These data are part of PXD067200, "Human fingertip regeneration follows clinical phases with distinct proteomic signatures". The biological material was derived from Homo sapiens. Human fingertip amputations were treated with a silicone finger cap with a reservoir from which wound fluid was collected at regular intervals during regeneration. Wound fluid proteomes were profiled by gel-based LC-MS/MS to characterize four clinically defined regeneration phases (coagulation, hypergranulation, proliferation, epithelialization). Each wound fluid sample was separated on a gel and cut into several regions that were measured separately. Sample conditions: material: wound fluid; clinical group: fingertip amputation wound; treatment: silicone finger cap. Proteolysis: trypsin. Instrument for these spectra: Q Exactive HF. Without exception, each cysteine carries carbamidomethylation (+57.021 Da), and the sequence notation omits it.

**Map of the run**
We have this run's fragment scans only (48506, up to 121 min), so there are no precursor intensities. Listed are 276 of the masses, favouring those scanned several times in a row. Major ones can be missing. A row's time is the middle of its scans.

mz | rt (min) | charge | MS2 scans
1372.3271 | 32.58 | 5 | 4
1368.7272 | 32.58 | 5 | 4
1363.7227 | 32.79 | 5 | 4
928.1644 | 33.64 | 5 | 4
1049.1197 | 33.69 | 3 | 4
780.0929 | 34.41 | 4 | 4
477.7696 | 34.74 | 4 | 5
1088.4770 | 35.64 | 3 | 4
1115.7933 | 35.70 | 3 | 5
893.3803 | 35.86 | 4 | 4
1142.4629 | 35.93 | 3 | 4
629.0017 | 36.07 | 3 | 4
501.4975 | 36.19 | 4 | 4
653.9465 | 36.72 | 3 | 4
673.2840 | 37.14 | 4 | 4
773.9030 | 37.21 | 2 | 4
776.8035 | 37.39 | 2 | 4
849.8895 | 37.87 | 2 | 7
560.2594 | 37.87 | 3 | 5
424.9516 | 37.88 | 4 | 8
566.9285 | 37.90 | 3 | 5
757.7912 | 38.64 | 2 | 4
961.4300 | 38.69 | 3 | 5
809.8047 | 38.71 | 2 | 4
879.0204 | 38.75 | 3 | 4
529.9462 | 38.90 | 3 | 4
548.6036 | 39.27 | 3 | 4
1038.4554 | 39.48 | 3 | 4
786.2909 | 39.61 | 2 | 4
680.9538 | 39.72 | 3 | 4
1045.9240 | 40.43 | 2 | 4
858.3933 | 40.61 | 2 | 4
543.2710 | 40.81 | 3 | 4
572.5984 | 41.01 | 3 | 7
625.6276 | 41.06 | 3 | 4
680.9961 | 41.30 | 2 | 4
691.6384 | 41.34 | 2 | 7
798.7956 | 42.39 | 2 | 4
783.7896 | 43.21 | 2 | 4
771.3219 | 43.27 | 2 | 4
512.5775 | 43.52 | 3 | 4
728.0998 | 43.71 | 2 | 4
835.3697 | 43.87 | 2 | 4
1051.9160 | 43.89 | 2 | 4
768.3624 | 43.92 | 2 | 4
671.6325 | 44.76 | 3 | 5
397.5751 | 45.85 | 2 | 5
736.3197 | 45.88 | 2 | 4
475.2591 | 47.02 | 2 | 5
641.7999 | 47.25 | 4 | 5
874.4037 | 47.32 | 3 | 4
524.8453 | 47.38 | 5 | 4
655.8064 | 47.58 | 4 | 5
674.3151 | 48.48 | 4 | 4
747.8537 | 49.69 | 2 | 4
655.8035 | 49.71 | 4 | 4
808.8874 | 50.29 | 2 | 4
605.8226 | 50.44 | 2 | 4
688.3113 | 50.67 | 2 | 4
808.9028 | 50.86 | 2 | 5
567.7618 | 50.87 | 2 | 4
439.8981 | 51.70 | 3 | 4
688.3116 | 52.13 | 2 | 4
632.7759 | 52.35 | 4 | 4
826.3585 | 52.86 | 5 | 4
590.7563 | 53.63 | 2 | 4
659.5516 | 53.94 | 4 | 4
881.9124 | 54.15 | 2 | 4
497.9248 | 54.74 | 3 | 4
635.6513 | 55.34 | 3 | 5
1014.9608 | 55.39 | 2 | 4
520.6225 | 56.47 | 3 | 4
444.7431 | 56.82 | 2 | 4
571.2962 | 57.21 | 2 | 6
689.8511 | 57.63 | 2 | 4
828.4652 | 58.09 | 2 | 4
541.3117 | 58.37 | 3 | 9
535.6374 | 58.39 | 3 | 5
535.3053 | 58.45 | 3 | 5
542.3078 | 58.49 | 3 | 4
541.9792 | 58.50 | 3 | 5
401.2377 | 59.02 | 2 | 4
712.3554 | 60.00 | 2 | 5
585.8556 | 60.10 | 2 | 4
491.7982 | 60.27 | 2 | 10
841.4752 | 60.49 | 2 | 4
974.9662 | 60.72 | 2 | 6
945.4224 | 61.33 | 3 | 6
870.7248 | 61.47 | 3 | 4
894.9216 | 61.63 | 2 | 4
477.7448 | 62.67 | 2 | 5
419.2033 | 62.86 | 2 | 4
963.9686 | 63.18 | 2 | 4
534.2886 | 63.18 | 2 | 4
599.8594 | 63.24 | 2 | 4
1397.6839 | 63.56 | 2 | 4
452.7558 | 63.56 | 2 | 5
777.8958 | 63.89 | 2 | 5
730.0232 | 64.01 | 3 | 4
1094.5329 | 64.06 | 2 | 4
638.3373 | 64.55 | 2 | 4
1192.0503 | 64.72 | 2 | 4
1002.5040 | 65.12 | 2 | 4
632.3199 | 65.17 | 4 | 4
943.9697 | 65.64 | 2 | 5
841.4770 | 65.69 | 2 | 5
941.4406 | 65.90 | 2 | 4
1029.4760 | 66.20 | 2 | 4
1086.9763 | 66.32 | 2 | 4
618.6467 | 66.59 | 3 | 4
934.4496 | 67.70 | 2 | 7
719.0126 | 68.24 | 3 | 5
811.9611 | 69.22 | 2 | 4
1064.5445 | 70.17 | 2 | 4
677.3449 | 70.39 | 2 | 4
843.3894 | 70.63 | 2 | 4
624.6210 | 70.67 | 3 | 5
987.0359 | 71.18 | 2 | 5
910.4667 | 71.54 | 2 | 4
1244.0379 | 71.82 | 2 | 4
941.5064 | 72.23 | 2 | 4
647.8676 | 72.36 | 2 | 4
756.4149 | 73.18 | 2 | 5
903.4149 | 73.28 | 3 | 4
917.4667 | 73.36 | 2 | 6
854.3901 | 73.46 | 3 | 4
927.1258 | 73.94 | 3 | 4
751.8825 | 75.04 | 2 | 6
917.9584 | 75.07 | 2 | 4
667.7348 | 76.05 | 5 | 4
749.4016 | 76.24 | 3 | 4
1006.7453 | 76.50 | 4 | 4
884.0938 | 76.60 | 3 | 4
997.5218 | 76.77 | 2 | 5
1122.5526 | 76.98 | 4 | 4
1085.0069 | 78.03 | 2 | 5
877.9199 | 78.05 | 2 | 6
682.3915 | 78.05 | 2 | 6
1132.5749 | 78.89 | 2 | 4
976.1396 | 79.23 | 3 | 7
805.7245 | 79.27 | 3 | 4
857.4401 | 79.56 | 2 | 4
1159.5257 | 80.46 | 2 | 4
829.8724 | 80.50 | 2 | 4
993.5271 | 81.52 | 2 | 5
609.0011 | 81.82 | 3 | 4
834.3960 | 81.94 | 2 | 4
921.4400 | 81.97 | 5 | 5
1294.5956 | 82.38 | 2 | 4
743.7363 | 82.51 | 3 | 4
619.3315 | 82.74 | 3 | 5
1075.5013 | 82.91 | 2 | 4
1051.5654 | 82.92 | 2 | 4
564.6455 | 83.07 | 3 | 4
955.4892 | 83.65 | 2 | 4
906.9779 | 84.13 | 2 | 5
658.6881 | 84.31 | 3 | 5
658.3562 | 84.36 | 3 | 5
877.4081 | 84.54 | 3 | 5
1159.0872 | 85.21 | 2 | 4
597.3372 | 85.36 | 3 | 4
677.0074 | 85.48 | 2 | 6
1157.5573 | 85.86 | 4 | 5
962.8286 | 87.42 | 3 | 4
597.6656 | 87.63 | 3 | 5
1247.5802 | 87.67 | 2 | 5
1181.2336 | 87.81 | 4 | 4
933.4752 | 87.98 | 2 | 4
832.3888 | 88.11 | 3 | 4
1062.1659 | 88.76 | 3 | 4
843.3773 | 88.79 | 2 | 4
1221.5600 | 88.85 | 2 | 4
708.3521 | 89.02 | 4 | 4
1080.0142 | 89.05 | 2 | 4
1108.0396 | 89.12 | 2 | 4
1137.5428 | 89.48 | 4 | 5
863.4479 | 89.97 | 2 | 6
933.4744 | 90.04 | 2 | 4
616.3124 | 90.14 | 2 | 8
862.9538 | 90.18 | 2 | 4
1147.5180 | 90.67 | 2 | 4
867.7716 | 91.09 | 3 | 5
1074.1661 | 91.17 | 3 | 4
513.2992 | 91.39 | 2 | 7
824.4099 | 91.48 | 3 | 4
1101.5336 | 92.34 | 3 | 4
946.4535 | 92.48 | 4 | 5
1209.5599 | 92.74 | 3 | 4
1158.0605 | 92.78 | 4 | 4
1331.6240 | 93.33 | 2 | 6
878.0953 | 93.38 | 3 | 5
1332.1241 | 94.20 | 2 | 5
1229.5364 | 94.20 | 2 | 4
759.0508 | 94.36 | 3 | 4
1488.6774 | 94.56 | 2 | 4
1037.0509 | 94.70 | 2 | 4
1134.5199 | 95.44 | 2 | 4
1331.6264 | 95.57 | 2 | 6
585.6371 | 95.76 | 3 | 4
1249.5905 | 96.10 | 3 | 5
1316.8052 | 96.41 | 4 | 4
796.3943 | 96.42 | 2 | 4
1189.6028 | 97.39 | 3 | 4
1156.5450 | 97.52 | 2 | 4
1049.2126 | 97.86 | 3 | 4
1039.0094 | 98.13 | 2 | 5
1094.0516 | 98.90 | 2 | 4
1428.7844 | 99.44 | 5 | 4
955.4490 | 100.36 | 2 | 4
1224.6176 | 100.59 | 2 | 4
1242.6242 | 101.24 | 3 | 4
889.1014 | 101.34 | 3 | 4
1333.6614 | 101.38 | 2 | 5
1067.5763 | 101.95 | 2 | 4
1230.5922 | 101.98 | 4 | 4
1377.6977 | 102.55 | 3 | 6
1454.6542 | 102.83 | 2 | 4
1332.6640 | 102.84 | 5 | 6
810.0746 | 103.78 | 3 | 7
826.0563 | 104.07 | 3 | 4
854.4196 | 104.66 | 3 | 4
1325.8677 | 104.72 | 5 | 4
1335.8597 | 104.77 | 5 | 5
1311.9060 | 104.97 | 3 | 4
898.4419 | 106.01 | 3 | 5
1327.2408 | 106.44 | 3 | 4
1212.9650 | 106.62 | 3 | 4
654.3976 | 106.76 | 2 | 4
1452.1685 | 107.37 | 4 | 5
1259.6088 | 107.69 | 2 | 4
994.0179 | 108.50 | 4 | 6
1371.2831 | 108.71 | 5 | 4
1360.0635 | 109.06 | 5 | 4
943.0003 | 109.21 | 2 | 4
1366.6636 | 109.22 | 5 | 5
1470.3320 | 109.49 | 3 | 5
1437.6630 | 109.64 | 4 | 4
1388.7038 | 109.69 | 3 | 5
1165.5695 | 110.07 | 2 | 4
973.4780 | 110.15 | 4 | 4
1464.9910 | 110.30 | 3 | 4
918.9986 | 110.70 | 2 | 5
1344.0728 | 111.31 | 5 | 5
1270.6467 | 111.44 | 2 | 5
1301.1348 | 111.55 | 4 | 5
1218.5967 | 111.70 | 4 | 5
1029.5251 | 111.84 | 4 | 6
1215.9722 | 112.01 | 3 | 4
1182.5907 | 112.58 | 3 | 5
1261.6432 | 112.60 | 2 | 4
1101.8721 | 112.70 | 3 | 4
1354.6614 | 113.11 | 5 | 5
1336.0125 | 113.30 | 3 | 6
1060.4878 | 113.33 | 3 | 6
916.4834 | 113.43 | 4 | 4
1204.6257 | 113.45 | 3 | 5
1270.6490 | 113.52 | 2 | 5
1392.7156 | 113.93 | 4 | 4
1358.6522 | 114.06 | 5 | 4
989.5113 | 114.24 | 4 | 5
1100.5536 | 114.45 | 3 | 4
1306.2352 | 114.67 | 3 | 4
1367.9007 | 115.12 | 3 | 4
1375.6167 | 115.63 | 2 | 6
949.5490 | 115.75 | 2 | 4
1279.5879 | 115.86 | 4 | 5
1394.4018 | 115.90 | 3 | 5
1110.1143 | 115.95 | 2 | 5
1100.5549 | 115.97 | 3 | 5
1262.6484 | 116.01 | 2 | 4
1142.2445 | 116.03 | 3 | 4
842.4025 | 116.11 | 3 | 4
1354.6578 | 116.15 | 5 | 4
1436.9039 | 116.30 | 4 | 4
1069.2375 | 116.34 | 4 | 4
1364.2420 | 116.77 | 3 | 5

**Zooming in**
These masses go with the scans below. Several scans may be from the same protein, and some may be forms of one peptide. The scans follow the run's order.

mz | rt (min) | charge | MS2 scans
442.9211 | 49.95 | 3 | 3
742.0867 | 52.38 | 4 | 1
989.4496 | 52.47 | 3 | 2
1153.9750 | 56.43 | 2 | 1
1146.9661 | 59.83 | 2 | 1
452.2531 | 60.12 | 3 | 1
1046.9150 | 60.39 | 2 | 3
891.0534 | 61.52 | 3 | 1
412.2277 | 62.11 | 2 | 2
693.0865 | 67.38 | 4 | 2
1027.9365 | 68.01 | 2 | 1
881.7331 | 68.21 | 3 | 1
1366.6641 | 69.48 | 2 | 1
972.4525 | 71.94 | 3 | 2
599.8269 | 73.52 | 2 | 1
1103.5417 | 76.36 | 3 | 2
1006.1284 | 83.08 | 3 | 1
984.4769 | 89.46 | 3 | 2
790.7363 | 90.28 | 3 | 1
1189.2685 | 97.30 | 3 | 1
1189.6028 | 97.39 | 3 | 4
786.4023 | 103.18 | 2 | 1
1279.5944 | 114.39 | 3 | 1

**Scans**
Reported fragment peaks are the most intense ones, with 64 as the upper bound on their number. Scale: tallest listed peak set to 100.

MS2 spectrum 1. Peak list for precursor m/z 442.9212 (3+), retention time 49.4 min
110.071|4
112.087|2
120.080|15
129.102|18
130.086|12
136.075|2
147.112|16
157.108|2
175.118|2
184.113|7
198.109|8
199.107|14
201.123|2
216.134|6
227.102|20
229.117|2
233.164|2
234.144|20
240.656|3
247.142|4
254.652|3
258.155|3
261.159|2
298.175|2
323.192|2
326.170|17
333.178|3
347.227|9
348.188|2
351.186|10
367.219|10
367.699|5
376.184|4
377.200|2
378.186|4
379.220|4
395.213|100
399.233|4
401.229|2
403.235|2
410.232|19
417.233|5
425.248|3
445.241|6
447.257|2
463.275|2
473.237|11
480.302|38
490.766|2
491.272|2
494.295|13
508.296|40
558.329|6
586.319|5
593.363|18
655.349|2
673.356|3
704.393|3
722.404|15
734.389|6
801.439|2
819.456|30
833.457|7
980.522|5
Call: RTHLPEVFLSK
Match probability: 99%
From: Vitamin D-binding protein (GC, P02774)
Marked peaks:
y(1): 147.11
y(2): 234.14
y(3): 347.23
y(4): 494.30
y(5): 593.36
y(6): 722.40
y(7): 819.46
y(7)++: 410.23
b(2): 258.16
b(3): 395.21
b(3)++: 198.11
b(4): 508.30
b(4)++: 254.65
b(6): 734.39
b(6)++: 367.70
b(7): 833.46
b(7)++: 417.23
b(8): 980.52
b(8)++: 490.77
y(1)-H2O: 129.10
y(1)-NH3: 130.09
y(2)-H2O: 216.13
y(6)-H2O: 704.39
y(7)-H2O: 801.44
y(7)-H2O++: 401.23
b(3)-H2O: 377.20
b(3)-NH3: 378.19
b(4)-NH3: 491.27
a(3): 367.22
a(4): 480.30
internal PE-CO: 199.11
internal LS: 201.12
internal PE: 227.10
internal EV: 229.12
internal FL-CO: 233.16
internal VF: 247.14
internal FL: 261.16
internal PEV: 326.17
internal FLS: 348.19
internal EVF: 376.18
internal VFLS: 447.26
internal PEVF: 473.24
internal PEVFL: 586.32
internal PEVFLS: 673.36
imm(H): 110.07
imm(R-NH3): 112.09
imm(F): 120.08

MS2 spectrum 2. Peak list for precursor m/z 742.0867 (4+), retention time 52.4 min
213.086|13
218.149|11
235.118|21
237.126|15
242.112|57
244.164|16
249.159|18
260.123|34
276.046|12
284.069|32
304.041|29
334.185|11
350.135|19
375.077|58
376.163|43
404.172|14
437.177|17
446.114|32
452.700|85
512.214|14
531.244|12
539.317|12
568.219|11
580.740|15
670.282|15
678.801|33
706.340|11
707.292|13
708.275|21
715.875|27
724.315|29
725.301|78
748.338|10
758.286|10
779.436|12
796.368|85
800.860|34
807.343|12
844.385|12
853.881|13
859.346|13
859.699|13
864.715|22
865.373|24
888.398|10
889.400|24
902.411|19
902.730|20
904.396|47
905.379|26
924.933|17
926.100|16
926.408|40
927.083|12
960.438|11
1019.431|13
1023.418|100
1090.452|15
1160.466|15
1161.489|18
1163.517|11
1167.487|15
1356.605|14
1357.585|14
Call: TSALSAK[Acetyl]SCESNSPFPVHPGTAECCTK
Match probability: 35%
Other possibilities: anything else (confidence 65%)
From: Vitamin D-binding protein (GC, P02774), if the peptide is right
Marked peaks:
y(4): 568.22
y(9): 1023.42
y(9)++: 512.21
y(10): 1160.47
y(10)++: 580.74
y(12): 1356.61
y(12)++: 678.80
y(14)++: 800.86
y(15)++: 844.39
y(24)+++: 902.73
y(25)+++: 926.41
b(3): 260.12
b(16)++: 853.88
y(12)-NH3++: 670.28
b(3)-H2O: 242.11
internal PVH: 334.19

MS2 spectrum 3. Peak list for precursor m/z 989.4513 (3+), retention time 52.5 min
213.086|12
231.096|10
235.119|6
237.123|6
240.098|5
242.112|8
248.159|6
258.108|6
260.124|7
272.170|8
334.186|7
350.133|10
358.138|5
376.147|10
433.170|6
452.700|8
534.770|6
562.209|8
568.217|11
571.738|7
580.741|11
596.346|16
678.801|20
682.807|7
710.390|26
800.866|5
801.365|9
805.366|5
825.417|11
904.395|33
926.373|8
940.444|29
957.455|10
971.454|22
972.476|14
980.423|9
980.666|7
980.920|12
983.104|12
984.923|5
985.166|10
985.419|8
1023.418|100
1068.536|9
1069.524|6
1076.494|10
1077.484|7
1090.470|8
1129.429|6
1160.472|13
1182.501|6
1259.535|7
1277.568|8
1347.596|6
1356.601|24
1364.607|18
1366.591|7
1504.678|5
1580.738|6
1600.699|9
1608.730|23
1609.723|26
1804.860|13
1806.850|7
Call: TSALSAK[Carbamyl]SCESNSPFPVHPGTAECCTK
Match probability: 35%
Other possibilities: anything else (confidence 65%)
From: Vitamin D-binding protein (GC, P02774), if the peptide is right
Marked peaks:
y(2): 248.16
y(4): 568.22
y(8): 926.37
y(9): 1023.42
y(10): 1160.47
y(10)++: 580.74
y(11): 1259.54
y(12): 1356.60
y(12)++: 678.80
y(14): 1600.70
y(14)++: 800.87
b(3): 260.12
b(13): 1366.59
b(17): 1806.85
y(6)-NH3++: 376.15
y(10)-H2O++: 571.74
b(3)-H2O: 242.11
internal PVH: 334.19
y(14)++ isotope: 801.37

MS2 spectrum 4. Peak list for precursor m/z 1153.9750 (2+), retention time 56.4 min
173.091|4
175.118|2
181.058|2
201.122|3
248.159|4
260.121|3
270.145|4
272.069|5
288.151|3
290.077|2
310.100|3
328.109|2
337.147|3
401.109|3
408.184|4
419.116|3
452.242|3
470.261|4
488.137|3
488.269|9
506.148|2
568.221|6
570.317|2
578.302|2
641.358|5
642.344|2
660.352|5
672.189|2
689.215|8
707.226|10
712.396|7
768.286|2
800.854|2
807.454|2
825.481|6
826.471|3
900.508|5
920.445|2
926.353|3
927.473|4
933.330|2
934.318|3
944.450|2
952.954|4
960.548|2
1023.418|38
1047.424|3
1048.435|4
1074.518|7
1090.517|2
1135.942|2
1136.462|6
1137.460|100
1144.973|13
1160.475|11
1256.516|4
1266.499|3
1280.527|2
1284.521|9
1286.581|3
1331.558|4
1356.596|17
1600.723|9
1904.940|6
Call: [Acetyl]-SCESNSPFPVHPGTAECCTK
Match probability: 90%
From: Vitamin D-binding protein (GC, P02774)
Marked peaks:
y(2): 248.16
y(3): 408.18
y(4): 568.22
y(6): 768.29
y(8): 926.35
y(9): 1023.42
y(10): 1160.48
y(12): 1356.60
y(14): 1600.72
y(14)++: 800.85
b(2): 290.08
b(3): 419.12
b(4): 506.15
b(6): 707.23
b(11): 1284.52
b(2)-H2O: 272.07
b(3)-H2O: 401.11
b(4)-H2O: 488.14
b(6)-H2O: 689.22
b(8)-H2O: 933.33
b(8)-NH3: 934.32
b(11)-H2O: 1266.50
parent-H2O++: 1144.97
internal PFPVH: 578.30

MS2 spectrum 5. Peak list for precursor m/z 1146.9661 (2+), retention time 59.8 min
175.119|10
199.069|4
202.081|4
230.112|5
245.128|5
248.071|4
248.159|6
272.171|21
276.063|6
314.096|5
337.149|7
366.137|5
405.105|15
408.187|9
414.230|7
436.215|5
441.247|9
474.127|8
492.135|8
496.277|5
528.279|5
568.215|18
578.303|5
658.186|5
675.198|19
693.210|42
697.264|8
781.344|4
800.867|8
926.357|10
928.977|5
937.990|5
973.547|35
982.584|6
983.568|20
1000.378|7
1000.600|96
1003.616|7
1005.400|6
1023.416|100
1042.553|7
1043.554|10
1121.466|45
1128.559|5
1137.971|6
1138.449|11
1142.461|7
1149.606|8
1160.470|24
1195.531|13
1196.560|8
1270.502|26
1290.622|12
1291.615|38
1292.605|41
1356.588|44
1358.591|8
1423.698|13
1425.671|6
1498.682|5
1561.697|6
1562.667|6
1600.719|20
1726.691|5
Compared with scan 4, the neutral mass is about 14.02 Da lighter. Recurring here: that scan's y(3), y(4), y(8), y(9), y(10), y(12), y(14) and y(14)++. Shifted by that mass: that scan's b(2) to 276.06, b(3) to 405.11, b(4) to 492.14, b(6) to 693.21, b(11) to 1270.50.
Call: [Formyl]-SCESNSPFPVHPGTAECCTK
Match probability: 85%
Other possibilities: S[Formyl]CESNSPFPVHPGTAECCTK (confidence 5%)
These differ only in where the modification sits.
From: Vitamin D-binding protein (GC, P02774)
Marked peaks (top candidate):
y(2): 248.16
y(3): 408.19
y(4): 568.22
y(5): 697.26
y(8): 926.36
y(9): 1023.42
y(10): 1160.47
y(12): 1356.59
y(14): 1600.72
y(14)++: 800.87
b(2): 276.06
b(3): 405.11
b(4): 492.14
b(6): 693.21
b(11): 1270.50
y(9)-H2O: 1005.40
y(10)-H2O: 1142.46
b(4)-H2O: 474.13
b(6)-H2O: 675.20
a(2): 248.07
parent-H2O++: 1137.97
parent-NH3++: 1138.45
internal SN: 202.08
internal GTA: 230.11
internal PF: 245.13
internal PFPV: 441.25
internal PFPVH: 578.30

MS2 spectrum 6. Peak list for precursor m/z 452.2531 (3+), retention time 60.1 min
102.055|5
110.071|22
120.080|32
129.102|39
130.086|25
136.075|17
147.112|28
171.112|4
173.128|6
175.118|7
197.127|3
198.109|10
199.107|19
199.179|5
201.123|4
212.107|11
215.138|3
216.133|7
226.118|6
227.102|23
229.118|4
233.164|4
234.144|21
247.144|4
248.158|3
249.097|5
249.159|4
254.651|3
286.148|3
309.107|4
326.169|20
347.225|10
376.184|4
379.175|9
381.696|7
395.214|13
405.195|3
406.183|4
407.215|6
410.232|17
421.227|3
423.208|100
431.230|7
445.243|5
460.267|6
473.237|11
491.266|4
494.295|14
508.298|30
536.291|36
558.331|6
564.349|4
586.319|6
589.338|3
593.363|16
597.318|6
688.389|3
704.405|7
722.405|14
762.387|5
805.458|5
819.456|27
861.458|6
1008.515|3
Relative to scan 1, this peptide measures about 28.00 Da heavier. Recurring here: scan 1's y(1), y(2), y(3), y(4), y(5), y(6), y(7) and y(7)++. Shifted by that mass, divided by the ion's charge: scan 1's b(2) to 286.15, b(3) to 423.21, b(3)++ to 212.11, b(4) to 536.29, b(6) to 762.39.
Call: [Formyl]-RTHLPEVFLSK
Match probability: 80%
Other possibilities: RT[Formyl]HLPEVFLSK (confidence 10%)
These differ only in where the modification sits.
From: Vitamin D-binding protein (GC, P02774)
Marked peaks (top candidate):
y(1): 147.11
y(2): 234.14
y(3): 347.23
y(4): 494.30
y(5): 593.36
y(6): 722.41
y(7): 819.46
y(7)++: 410.23
b(2): 286.15
b(3): 423.21
b(3)++: 212.11
b(4): 536.29
b(6): 762.39
b(6)++: 381.70
b(7): 861.46
b(7)++: 431.23
b(8): 1008.52
y(1)-H2O: 129.10
y(1)-NH3: 130.09
y(2)-H2O: 216.13
b(3)-H2O: 405.20
b(3)-NH3: 406.18
a(3): 395.21
a(4): 508.30
internal LS-CO: 173.13
internal PE-CO: 199.11
internal LS: 201.12
internal PE: 227.10
internal EV: 229.12
internal VF: 247.14
internal PEV: 326.17
internal EVF: 376.18
internal PEVF: 473.24
internal PEVFL: 586.32
imm(E): 102.06
imm(H): 110.07
imm(F): 120.08

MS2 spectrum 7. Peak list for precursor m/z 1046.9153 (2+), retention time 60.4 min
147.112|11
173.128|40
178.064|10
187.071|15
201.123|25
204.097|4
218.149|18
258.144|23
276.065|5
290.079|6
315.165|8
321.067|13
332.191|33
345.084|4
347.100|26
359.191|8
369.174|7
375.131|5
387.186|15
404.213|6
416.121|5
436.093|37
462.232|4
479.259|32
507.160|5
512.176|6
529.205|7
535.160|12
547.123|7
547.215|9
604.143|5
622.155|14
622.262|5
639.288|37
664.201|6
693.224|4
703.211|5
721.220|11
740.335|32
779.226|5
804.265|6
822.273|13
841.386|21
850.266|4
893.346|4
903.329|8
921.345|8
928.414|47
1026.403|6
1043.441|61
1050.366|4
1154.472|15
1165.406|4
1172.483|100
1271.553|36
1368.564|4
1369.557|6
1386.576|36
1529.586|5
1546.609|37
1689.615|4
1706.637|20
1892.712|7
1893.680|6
Call: SLGECCDVEDSTTCFNAK
Match probability: 99%
From: Vitamin D-binding protein (GC, P02774)
Marked peaks:
y(1): 147.11
y(2): 218.15
y(3): 332.19
y(4): 479.26
y(5): 639.29
y(6): 740.34
y(7): 841.39
y(8): 928.41
y(9): 1043.44
y(10): 1172.48
y(11): 1271.55
y(12): 1386.58
y(13): 1546.61
y(14): 1706.64
y(16): 1892.71
b(2): 201.12
b(3): 258.14
b(4): 387.19
b(5): 547.22
b(7): 822.27
b(8): 921.35
b(10): 1165.41
y(3)-NH3: 315.17
y(4)-NH3: 462.23
y(5)-NH3: 622.26
y(10)-H2O: 1154.47
y(12)-H2O: 1368.56
y(12)-NH3: 1369.56
y(13)-NH3: 1529.59
y(14)-NH3: 1689.62
b(4)-H2O: 369.17
b(5)-H2O: 529.21
b(7)-H2O: 804.27
b(8)-H2O: 903.33
a(2): 173.13
a(4): 359.19
a(8): 893.35
internal GE: 187.07
internal CD: 276.07
internal EC: 290.08
internal CC: 321.07
internal GEC: 347.10
internal CDV: 375.13
internal CCD: 436.09
internal CCDV: 535.16

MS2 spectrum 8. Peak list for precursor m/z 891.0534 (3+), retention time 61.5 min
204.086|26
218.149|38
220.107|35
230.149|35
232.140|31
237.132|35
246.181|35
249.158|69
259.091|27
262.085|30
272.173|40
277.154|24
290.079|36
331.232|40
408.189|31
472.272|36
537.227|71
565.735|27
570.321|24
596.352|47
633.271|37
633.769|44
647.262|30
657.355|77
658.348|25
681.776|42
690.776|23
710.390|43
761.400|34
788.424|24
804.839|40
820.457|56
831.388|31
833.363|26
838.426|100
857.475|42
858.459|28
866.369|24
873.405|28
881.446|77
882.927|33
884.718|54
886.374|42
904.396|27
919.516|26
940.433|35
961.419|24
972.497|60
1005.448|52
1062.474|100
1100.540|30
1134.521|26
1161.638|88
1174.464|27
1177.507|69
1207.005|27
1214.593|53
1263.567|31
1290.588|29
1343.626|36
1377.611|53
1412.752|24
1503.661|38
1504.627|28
Call: DK[Acetyl]ATFGCHDGYSLDGPEEIECTK
Match probability: 30%
Other possibilities: anything else (confidence 70%)
From: Beta-2-glycoprotein 1 (APOH, P02749), if the peptide is right
Marked peaks:
y(3): 408.19
y(4): 537.23
y(8): 1005.45
y(9): 1062.47
y(10): 1177.51
y(11): 1290.59
y(12): 1377.61
y(2)-H2O: 230.15

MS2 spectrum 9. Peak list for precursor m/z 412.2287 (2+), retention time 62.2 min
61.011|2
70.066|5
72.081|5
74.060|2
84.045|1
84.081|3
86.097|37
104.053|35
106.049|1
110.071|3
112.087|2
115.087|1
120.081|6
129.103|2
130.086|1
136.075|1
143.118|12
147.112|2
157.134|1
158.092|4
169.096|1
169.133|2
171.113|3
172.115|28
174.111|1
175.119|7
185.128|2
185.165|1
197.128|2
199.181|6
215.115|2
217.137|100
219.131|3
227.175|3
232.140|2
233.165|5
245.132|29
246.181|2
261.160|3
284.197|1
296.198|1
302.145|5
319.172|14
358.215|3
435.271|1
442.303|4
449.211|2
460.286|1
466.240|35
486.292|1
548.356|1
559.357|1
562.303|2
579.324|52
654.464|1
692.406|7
Call: MLLFSGR
Match probability: 99%
From: Matrix metalloproteinase-9 (MMP9, P14780)
Marked peaks:
y(1): 175.12
y(2): 232.14
y(3): 319.17
y(4): 466.24
y(5): 579.32
y(6): 692.41
b(2): 245.13
b(3): 358.22
y(1)-NH3: 158.09
y(2)-NH3: 215.12
y(3)-NH3: 302.15
y(4)-NH3: 449.21
y(5)-NH3: 562.30
a(2): 217.14
internal LL-CO: 199.18
internal LL: 227.18
internal LF-CO: 233.17
internal LF: 261.16
imm(L/I): 86.10
imm(M): 104.05
imm(R-NH3): 112.09
imm(F): 120.08

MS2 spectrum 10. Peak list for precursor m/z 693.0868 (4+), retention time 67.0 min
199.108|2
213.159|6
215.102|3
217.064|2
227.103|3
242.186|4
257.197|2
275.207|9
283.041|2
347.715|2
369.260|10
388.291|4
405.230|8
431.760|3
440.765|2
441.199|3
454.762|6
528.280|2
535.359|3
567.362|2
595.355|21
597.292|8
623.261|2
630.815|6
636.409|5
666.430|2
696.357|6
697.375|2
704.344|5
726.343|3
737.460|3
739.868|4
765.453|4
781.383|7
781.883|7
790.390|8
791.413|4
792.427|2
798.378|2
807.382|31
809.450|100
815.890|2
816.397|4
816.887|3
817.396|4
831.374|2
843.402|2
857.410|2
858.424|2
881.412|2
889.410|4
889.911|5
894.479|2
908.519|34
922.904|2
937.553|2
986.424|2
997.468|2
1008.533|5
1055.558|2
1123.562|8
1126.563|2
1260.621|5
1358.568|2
Call: not identified

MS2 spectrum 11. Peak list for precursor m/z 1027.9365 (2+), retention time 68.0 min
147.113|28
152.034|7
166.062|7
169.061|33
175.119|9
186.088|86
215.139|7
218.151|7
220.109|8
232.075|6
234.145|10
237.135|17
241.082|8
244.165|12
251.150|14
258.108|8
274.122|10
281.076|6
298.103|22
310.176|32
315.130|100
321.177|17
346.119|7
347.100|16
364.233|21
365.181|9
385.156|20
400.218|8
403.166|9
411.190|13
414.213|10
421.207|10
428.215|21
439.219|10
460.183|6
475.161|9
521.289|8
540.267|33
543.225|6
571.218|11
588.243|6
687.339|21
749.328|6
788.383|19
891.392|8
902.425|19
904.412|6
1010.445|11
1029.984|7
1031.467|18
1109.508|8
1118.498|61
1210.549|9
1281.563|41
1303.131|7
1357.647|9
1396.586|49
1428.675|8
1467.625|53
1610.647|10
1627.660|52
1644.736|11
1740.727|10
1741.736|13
Call: GQELCADYSENTFTEYK
Match probability: 99%
From: Vitamin D-binding protein (GC, P02774)
Marked peaks:
y(1): 147.11
y(2): 310.18
y(3): 439.22
y(4): 540.27
y(5): 687.34
y(6): 788.38
y(7): 902.43
y(8): 1031.47
y(9): 1118.50
y(10): 1281.56
y(11): 1396.59
y(12): 1467.63
y(13): 1627.66
y(14): 1740.73
b(2): 186.09
b(3): 315.13
b(4): 428.22
b(5): 588.24
y(3)-H2O: 421.21
y(13)-NH3: 1610.65
b(2)-NH3: 169.06
b(3)-NH3: 298.10
b(4)-NH3: 411.19
b(5)-NH3: 571.22
a(4): 400.22
internal CA: 232.08
internal QE: 258.11
internal LC: 274.12
internal CAD: 347.10
internal ELC-H2O: 385.16
internal ELC: 403.17
internal LCAD: 460.18
y(14) isotope: 1741.74

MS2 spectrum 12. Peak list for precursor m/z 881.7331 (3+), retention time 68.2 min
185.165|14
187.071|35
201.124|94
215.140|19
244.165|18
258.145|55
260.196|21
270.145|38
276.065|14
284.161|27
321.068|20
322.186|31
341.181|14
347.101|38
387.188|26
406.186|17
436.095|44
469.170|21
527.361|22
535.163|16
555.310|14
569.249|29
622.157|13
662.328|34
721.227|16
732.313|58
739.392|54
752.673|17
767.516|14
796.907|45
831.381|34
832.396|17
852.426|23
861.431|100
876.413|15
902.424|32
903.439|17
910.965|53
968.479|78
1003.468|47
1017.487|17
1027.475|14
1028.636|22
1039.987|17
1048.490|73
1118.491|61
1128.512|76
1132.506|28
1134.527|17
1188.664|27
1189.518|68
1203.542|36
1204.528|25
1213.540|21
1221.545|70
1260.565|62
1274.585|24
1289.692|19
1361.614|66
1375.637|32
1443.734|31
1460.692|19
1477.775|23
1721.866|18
Call: none found

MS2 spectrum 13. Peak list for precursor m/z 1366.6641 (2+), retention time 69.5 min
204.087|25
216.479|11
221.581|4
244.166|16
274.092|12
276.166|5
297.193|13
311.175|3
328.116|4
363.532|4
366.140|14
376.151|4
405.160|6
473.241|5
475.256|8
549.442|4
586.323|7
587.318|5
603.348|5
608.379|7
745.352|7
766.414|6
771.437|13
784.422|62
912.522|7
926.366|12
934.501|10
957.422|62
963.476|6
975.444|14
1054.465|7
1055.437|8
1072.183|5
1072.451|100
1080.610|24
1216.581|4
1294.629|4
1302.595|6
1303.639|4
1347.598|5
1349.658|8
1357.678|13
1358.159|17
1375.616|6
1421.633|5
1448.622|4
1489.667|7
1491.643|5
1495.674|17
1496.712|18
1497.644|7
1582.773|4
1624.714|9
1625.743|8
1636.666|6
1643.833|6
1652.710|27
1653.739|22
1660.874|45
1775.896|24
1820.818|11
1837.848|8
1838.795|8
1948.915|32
Call: CPFPSRPDN[Deamidated]GFVNYPAKPTLYYK
Match probability: 99%
From: Beta-2-glycoprotein 1 (APOH, P02749)
Marked peaks:
y(3): 473.24
y(4): 586.32
y(6): 784.42
y(7): 912.52
y(9): 1080.61
y(14): 1660.87
y(15): 1775.90
b(3): 405.16
b(6): 745.35
b(8): 957.42
b(9): 1072.45
b(12): 1375.62
b(13): 1489.67
b(14): 1652.71
b(16): 1820.82
b(17): 1948.92
y(6)-H2O: 766.41
y(14)-NH3: 1643.83
b(9)-NH3: 1055.44
a(14): 1624.71
parent-H2O++: 1357.68
parent-NH3++: 1358.16
internal PAK: 297.19
internal PDN[Deamidated]: 328.12
internal PTLY: 475.26
internal PAKPTL: 608.38

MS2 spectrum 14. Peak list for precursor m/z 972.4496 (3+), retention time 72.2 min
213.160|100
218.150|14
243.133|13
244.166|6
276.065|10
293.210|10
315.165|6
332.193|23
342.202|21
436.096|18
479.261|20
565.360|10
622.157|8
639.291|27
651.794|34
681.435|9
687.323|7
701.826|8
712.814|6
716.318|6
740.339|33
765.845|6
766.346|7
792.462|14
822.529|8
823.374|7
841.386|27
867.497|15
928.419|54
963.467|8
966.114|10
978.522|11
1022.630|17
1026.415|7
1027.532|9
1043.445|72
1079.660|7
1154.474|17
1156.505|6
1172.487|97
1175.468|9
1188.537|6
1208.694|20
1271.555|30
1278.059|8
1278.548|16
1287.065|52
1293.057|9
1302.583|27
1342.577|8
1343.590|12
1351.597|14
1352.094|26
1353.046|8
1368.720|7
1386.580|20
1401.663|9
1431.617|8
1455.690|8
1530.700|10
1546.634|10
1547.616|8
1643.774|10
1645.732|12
Compared with scan 7, the neutral mass is about 822.51 Da heavier. Recurring here: scan 7's y(5), y(6), y(7), y(8), y(9), y(10), y(11) and y(12).
Call: VLEPTLK[Trimethyl]SLGECCDVEDSTTCFNAK
Match probability: 80%
Other possibilities: anything else (confidence 20%)
From: Vitamin D-binding protein (GC, P02774), if the peptide is right
Marked peaks:
y(2): 218.15
y(3): 332.19
y(4): 479.26
y(5): 639.29
y(6): 740.34
y(7): 841.39
y(8): 928.42
y(9): 1043.45
y(10): 1172.49
y(11): 1271.56
y(12): 1386.58
y(20)++: 1188.54
y(23)++: 1352.09
b(2): 213.16
b(3): 342.20
y(3)-NH3: 315.17
y(7)-H2O: 823.37
y(9)-NH3: 1026.42
y(10)-H2O: 1154.47
y(23)-NH3++: 1343.59
internal LE: 243.13
internal CD: 276.07
internal CCD: 436.10

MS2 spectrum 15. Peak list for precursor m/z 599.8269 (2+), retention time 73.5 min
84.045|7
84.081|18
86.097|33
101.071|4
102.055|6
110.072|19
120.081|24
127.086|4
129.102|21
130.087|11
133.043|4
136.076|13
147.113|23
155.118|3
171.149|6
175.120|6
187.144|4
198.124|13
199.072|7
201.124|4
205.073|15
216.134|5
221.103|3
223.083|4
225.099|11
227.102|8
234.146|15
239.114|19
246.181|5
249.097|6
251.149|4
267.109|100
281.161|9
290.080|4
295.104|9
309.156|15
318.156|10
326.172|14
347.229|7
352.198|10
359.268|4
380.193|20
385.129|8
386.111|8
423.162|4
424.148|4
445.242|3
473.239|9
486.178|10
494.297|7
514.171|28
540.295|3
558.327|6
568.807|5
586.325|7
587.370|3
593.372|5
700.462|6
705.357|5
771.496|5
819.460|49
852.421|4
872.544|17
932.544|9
Against scan 1, this peptide measures about 128.10 Da lighter. The peaks in common include scan 1's y(1), y(2), y(3), y(4), y(5) and y(7). Shifted by that mass: that scan's b(3) to 267.11 (b(2) here), b(4) to 380.19 (b(3) here), b(7) to 705.36 (b(6) here), b(8) to 852.42 (b(7) here).
Call: [Formyl]-THLPEVFLSK
Match probability: 70%
Other possibilities: T[Formyl]HLPEVFLSK (confidence 15%); anything else (confidence 15%)
These differ only in where the modification sits.
From: Vitamin D-binding protein (GC, P02774)
Marked peaks (top candidate):
y(1): 147.11
y(2): 234.15
y(3): 347.23
y(4): 494.30
y(5): 593.37
y(7): 819.46
y(8): 932.54
b(2): 267.11
b(3): 380.19
b(6): 705.36
b(7): 852.42
y(1)-H2O: 129.10
y(1)-NH3: 130.09
y(2)-H2O: 216.13
b(2)-H2O: 249.10
a(1): 102.06
a(2): 239.11
a(3): 352.20
internal LS: 201.12
internal PE: 227.10
internal HL: 251.15
internal PEV: 326.17
internal PEVF: 473.24
internal PEVFL: 586.33
imm(E-H2O): 84.05
imm(K-NH3): 84.08
imm(L/I): 86.10
imm(H): 110.07
imm(F): 120.08

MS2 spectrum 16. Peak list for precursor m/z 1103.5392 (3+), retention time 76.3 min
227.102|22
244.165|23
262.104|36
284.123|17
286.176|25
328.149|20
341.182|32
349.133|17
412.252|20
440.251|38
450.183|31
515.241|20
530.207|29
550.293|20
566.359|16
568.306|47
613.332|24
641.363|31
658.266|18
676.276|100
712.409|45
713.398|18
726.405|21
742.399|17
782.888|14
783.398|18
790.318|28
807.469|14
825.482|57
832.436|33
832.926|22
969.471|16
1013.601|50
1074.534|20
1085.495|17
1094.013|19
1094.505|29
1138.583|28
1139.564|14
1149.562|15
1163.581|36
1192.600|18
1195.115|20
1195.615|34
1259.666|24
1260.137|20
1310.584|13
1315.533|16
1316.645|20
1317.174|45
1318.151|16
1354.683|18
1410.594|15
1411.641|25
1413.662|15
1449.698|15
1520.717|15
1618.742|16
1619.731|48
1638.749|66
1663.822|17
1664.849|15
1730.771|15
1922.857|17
Call: KSPSDVKPLPSPDTDVPLSSVEIENPETSDQ via the M+1 peak
Match probability: 65%
Other possibilities: anything else (confidence 35%)
From: Glycophorin-A (GYPA, P02724), if the peptide is right
Marked peaks:
y(2): 262.10
y(3): 349.13
y(4): 450.18
y(6): 676.28
y(7): 790.32
b(5): 515.24
b(7): 742.40
b(15)++: 782.89
b(16): 1663.82
b(16)++: 832.44
b(22)++: 1138.58
b(23)++: 1195.12
b(24)++: 1259.67
y(6)-H2O: 658.27
internal PET: 328.15
internal DVKP: 440.25
internal PETSD: 530.21
b(23)++ isotope: 1195.62

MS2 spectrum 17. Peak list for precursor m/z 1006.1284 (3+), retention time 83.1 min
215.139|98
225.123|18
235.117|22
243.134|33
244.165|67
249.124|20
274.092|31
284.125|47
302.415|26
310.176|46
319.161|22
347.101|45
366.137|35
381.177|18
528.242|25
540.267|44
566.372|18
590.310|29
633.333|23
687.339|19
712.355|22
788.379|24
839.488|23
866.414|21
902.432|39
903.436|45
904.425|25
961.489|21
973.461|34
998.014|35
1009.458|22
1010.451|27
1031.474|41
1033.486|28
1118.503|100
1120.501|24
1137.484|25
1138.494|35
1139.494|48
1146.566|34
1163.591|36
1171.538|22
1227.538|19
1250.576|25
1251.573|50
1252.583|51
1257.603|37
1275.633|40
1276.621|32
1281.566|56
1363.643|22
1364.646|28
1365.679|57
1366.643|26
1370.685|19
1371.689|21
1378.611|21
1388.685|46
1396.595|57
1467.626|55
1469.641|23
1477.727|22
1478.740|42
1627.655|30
Against scan 11, this peptide measures about 961.50 Da heavier. Recurring here: that scan's y(6), y(7), y(8), y(9), y(10), y(11), y(12) and y(13).
Call: ELSSFIDK[Trimethyl]GQELCADYSENTFTEYK
Match probability: 75%
Other possibilities: anything else (confidence 25%)
From: Vitamin D-binding protein (GC, P02774), if the peptide is right
Marked peaks:
y(2): 310.18
y(4): 540.27
y(5): 687.34
y(6): 788.38
y(7): 902.43
y(8): 1031.47
y(9): 1118.50
y(10): 1281.57
y(11): 1396.60
y(12): 1467.63
y(13): 1627.66
b(2): 243.13
y(23)-H2O++: 1378.61
b(2)-H2O: 225.12
a(2): 215.14
internal CAD: 347.10
y(7) isotope: 903.44

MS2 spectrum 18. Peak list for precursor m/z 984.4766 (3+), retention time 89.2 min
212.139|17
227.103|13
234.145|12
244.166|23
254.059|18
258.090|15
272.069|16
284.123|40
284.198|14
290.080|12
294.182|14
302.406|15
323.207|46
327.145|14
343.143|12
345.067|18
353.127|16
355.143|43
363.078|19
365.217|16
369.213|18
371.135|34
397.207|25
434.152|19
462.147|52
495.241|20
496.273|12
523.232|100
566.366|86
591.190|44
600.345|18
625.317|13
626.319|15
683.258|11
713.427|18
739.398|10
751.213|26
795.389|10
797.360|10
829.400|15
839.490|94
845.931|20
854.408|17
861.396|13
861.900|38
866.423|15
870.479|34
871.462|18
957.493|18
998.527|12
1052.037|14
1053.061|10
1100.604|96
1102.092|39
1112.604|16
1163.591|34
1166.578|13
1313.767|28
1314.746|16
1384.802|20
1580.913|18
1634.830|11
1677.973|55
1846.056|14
Call: unidentified

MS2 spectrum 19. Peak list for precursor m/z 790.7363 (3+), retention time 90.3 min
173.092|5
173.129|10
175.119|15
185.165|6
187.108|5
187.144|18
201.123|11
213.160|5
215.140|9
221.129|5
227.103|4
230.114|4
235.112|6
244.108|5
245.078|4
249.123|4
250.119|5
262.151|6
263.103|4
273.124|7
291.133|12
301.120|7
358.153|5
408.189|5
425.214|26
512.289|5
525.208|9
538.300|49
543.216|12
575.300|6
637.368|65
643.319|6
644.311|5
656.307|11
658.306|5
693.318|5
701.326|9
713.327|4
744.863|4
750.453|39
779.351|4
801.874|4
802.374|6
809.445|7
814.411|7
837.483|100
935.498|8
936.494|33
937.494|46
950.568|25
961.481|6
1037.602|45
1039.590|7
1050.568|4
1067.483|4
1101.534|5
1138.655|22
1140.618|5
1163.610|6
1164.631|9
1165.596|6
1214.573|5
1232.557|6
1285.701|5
Call: [Acetyl]-EFSHLGKEDFTSLSLVLYSR
Match probability: 75%
Other possibilities: anything else (confidence 25%)
From: Vitamin D-binding protein (GC, P02774), if the peptide is right
Marked peaks:
y(1): 175.12
y(2): 262.15
y(3): 425.21
y(4): 538.30
y(5): 637.37
y(6): 750.45
y(7): 837.48
y(8): 950.57
y(9): 1037.60
y(10): 1138.66
b(4): 543.22
b(5): 656.31
b(6): 713.33
b(10): 1232.56
y(3)-NH3: 408.19
b(2)-H2O: 301.12
b(4)-H2O: 525.21
b(9)-H2O: 1067.48
b(11)-H2O++: 658.31
b(14)-H2O++: 801.87
b(14)-NH3++: 802.37
a(2): 291.13
internal SL-CO: 173.13
internal LV-CO: 185.17
internal SL: 201.12
internal LV: 213.16
internal FT-CO: 221.13
internal ED: 245.08
internal FT: 249.12
internal DF: 263.10

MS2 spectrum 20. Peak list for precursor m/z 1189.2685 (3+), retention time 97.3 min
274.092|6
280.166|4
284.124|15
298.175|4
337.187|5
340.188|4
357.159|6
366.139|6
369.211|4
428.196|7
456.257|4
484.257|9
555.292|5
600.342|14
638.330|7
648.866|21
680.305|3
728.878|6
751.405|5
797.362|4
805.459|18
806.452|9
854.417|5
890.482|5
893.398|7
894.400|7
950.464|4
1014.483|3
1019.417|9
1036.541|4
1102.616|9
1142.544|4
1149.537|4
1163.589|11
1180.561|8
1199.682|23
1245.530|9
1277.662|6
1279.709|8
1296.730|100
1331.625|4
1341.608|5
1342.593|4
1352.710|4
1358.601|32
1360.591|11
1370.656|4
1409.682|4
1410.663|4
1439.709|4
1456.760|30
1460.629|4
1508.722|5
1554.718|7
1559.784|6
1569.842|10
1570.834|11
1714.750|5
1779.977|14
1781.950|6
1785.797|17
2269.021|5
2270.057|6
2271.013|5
Call: CTEEGK[Trimethyl]WSPELPVCAPIICPPPSIPTFATLR
Match probability: 35%
Other possibilities: anything else (confidence 65%)
From: Beta-2-glycoprotein 1 (APOH, P02749), if the peptide is right
Marked peaks:
y(7): 805.46
y(10): 1102.62
y(11): 1199.68
y(11)++: 600.34
y(12): 1296.73
y(12)++: 648.87
y(13): 1456.76
y(13)++: 728.88
y(14): 1569.84
y(16): 1779.98
y(16)++: 890.48
b(11)++: 680.31
b(19): 2270.06
y(12)-NH3: 1279.71
y(13)-NH3: 1439.71
b(11)-H2O: 1341.61
b(11)-NH3: 1342.59
internal PSI-H2O: 280.17
internal PSI: 298.18
internal PEL: 340.19
internal PVC: 357.16
internal PVCA: 428.20
internal PIIC: 484.26
internal PVCAPI: 638.33
y(14) isotope: 1570.83

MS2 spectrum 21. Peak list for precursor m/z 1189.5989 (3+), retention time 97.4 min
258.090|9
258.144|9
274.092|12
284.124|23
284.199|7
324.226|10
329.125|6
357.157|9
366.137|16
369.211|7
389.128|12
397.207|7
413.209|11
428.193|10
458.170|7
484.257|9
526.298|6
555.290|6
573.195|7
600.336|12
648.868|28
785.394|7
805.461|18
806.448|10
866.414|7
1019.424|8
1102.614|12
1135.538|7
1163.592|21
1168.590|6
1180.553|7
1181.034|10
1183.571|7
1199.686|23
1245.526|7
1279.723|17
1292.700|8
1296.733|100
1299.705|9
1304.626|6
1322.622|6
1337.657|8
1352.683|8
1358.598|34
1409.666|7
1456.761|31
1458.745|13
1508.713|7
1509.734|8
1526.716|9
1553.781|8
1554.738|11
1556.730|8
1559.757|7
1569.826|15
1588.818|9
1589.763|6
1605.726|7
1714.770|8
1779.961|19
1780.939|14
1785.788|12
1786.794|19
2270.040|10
Call: CTEEGK[Carbamyl]WSPELPVCAPIICPPPSIPTFATLR
Match probability: 30%
Other possibilities: anything else (confidence 70%)
From: Beta-2-glycoprotein 1 (APOH, P02749), if the peptide is right
Marked peaks:
y(7): 805.46
y(10): 1102.61
y(11): 1199.69
y(11)++: 600.34
y(12): 1296.73
y(12)++: 648.87
y(13): 1456.76
y(14): 1569.83
y(16): 1779.96
y(28)++: 1588.82
b(13): 1556.73
b(28)++: 1589.76
y(12)-NH3: 1279.72
b(6)-NH3++: 366.14
parent-H2O+++: 1183.57
internal CP: 258.09
internal PII: 324.23
internal CAP: 329.13
internal PVC: 357.16
internal PVCA: 428.19
internal PIIC: 484.26

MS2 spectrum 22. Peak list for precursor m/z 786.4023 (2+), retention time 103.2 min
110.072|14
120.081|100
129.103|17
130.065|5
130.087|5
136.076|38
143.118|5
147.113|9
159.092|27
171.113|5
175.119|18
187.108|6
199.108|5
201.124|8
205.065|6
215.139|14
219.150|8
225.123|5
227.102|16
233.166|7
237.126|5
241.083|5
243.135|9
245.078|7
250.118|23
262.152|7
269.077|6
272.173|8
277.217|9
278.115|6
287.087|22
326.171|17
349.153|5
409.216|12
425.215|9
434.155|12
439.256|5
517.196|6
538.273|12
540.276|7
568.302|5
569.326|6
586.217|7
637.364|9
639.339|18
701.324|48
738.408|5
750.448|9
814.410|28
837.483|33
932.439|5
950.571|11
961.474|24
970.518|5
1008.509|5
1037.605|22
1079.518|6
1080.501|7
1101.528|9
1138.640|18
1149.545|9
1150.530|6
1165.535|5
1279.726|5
Call: [Acetyl]-EDFTSLSLVLYSR
Match probability: 80%
Other possibilities: anything else (confidence 20%)
From: Vitamin D-binding protein (GC, P02774), if the peptide is right
Marked peaks:
y(1): 175.12
y(2): 262.15
y(3): 425.22
y(5): 637.36
y(6): 750.45
y(7): 837.48
y(8): 950.57
y(9): 1037.61
y(10): 1138.64
b(2): 287.09
b(3): 434.16
b(2)-H2O: 269.08
b(4)-H2O: 517.20
imm(F): 120.08
imm(Y): 136.08

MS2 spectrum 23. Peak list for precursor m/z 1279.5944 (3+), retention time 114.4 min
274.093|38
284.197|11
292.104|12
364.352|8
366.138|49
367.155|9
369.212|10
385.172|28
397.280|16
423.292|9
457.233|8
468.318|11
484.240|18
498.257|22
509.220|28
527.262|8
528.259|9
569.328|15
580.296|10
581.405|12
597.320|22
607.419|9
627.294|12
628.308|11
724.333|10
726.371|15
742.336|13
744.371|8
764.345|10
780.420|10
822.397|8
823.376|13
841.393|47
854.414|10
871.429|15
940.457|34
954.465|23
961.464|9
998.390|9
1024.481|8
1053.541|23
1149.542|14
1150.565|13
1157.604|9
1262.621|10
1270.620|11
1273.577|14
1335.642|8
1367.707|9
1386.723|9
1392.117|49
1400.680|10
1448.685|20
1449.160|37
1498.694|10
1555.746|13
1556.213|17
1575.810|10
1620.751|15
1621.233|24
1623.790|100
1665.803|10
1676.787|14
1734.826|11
Call: not identified

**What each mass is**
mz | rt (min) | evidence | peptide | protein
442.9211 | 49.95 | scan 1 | RTHLPEVFLSK | GC
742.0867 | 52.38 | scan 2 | TSALSAK[Acetyl]SCESNSPFPVHPGTAECCTK (only a guess) | GC, if the peptide is right
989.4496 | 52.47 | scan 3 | TSALSAK[Carbamyl]SCESNSPFPVHPGTAECCTK (only a guess) | GC, if the peptide is right
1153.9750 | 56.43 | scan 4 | [Acetyl]-SCESNSPFPVHPGTAECCTK | GC
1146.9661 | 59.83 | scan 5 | [Formyl]-SCESNSPFPVHPGTAECCTK (site uncertain) | GC
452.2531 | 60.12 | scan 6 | [Formyl]-RTHLPEVFLSK (site uncertain) | GC
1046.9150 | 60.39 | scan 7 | SLGECCDVEDSTTCFNAK | GC
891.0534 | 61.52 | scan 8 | DK[Acetyl]ATFGCHDGYSLDGPEEIECTK (only a guess) | APOH, if the peptide is right
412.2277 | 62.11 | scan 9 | MLLFSGR | MMP9
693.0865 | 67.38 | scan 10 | not assigned | -
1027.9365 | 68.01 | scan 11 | GQELCADYSENTFTEYK | GC
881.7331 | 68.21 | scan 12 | not assigned | -
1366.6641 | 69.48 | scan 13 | CPFPSRPDN[Deamidated]GFVNYPAKPTLYYK | APOH
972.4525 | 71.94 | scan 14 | VLEPTLK[Trimethyl]SLGECCDVEDSTTCFNAK (uncertain) | GC, if the peptide is right
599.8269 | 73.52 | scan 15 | [Formyl]-THLPEVFLSK (site uncertain) | GC
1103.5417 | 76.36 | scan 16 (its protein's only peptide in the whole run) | KSPSDVKPLPSPDTDVPLSSVEIENPETSDQ via the M+1 peak (uncertain) | GYPA, if the peptide is right (rests on one peptide)
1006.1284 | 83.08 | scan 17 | ELSSFIDK[Trimethyl]GQELCADYSENTFTEYK (uncertain) | GC, if the peptide is right
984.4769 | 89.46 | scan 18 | not assigned | -
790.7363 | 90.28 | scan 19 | [Acetyl]-EFSHLGKEDFTSLSLVLYSR (uncertain) | GC, if the peptide is right
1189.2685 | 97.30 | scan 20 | CTEEGK[Trimethyl]WSPELPVCAPIICPPPSIPTFATLR (only a guess) | APOH, if the peptide is right
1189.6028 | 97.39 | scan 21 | CTEEGK[Carbamyl]WSPELPVCAPIICPPPSIPTFATLR (only a guess) | APOH, if the peptide is right
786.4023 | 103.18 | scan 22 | [Acetyl]-EDFTSLSLVLYSR (uncertain) | GC, if the peptide is right
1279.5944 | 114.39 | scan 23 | not assigned | -

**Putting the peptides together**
- Scans 1, 4, 5, 6, 7, 11 and 15: 5 peptides of Vitamin D-binding protein (GC, P02774). These scans cover residues 95-114, 353-363, 371-388 and 403-419 of its 474 residues. Scans 2, 3, 14, 17, 19 and 22 may belong here too.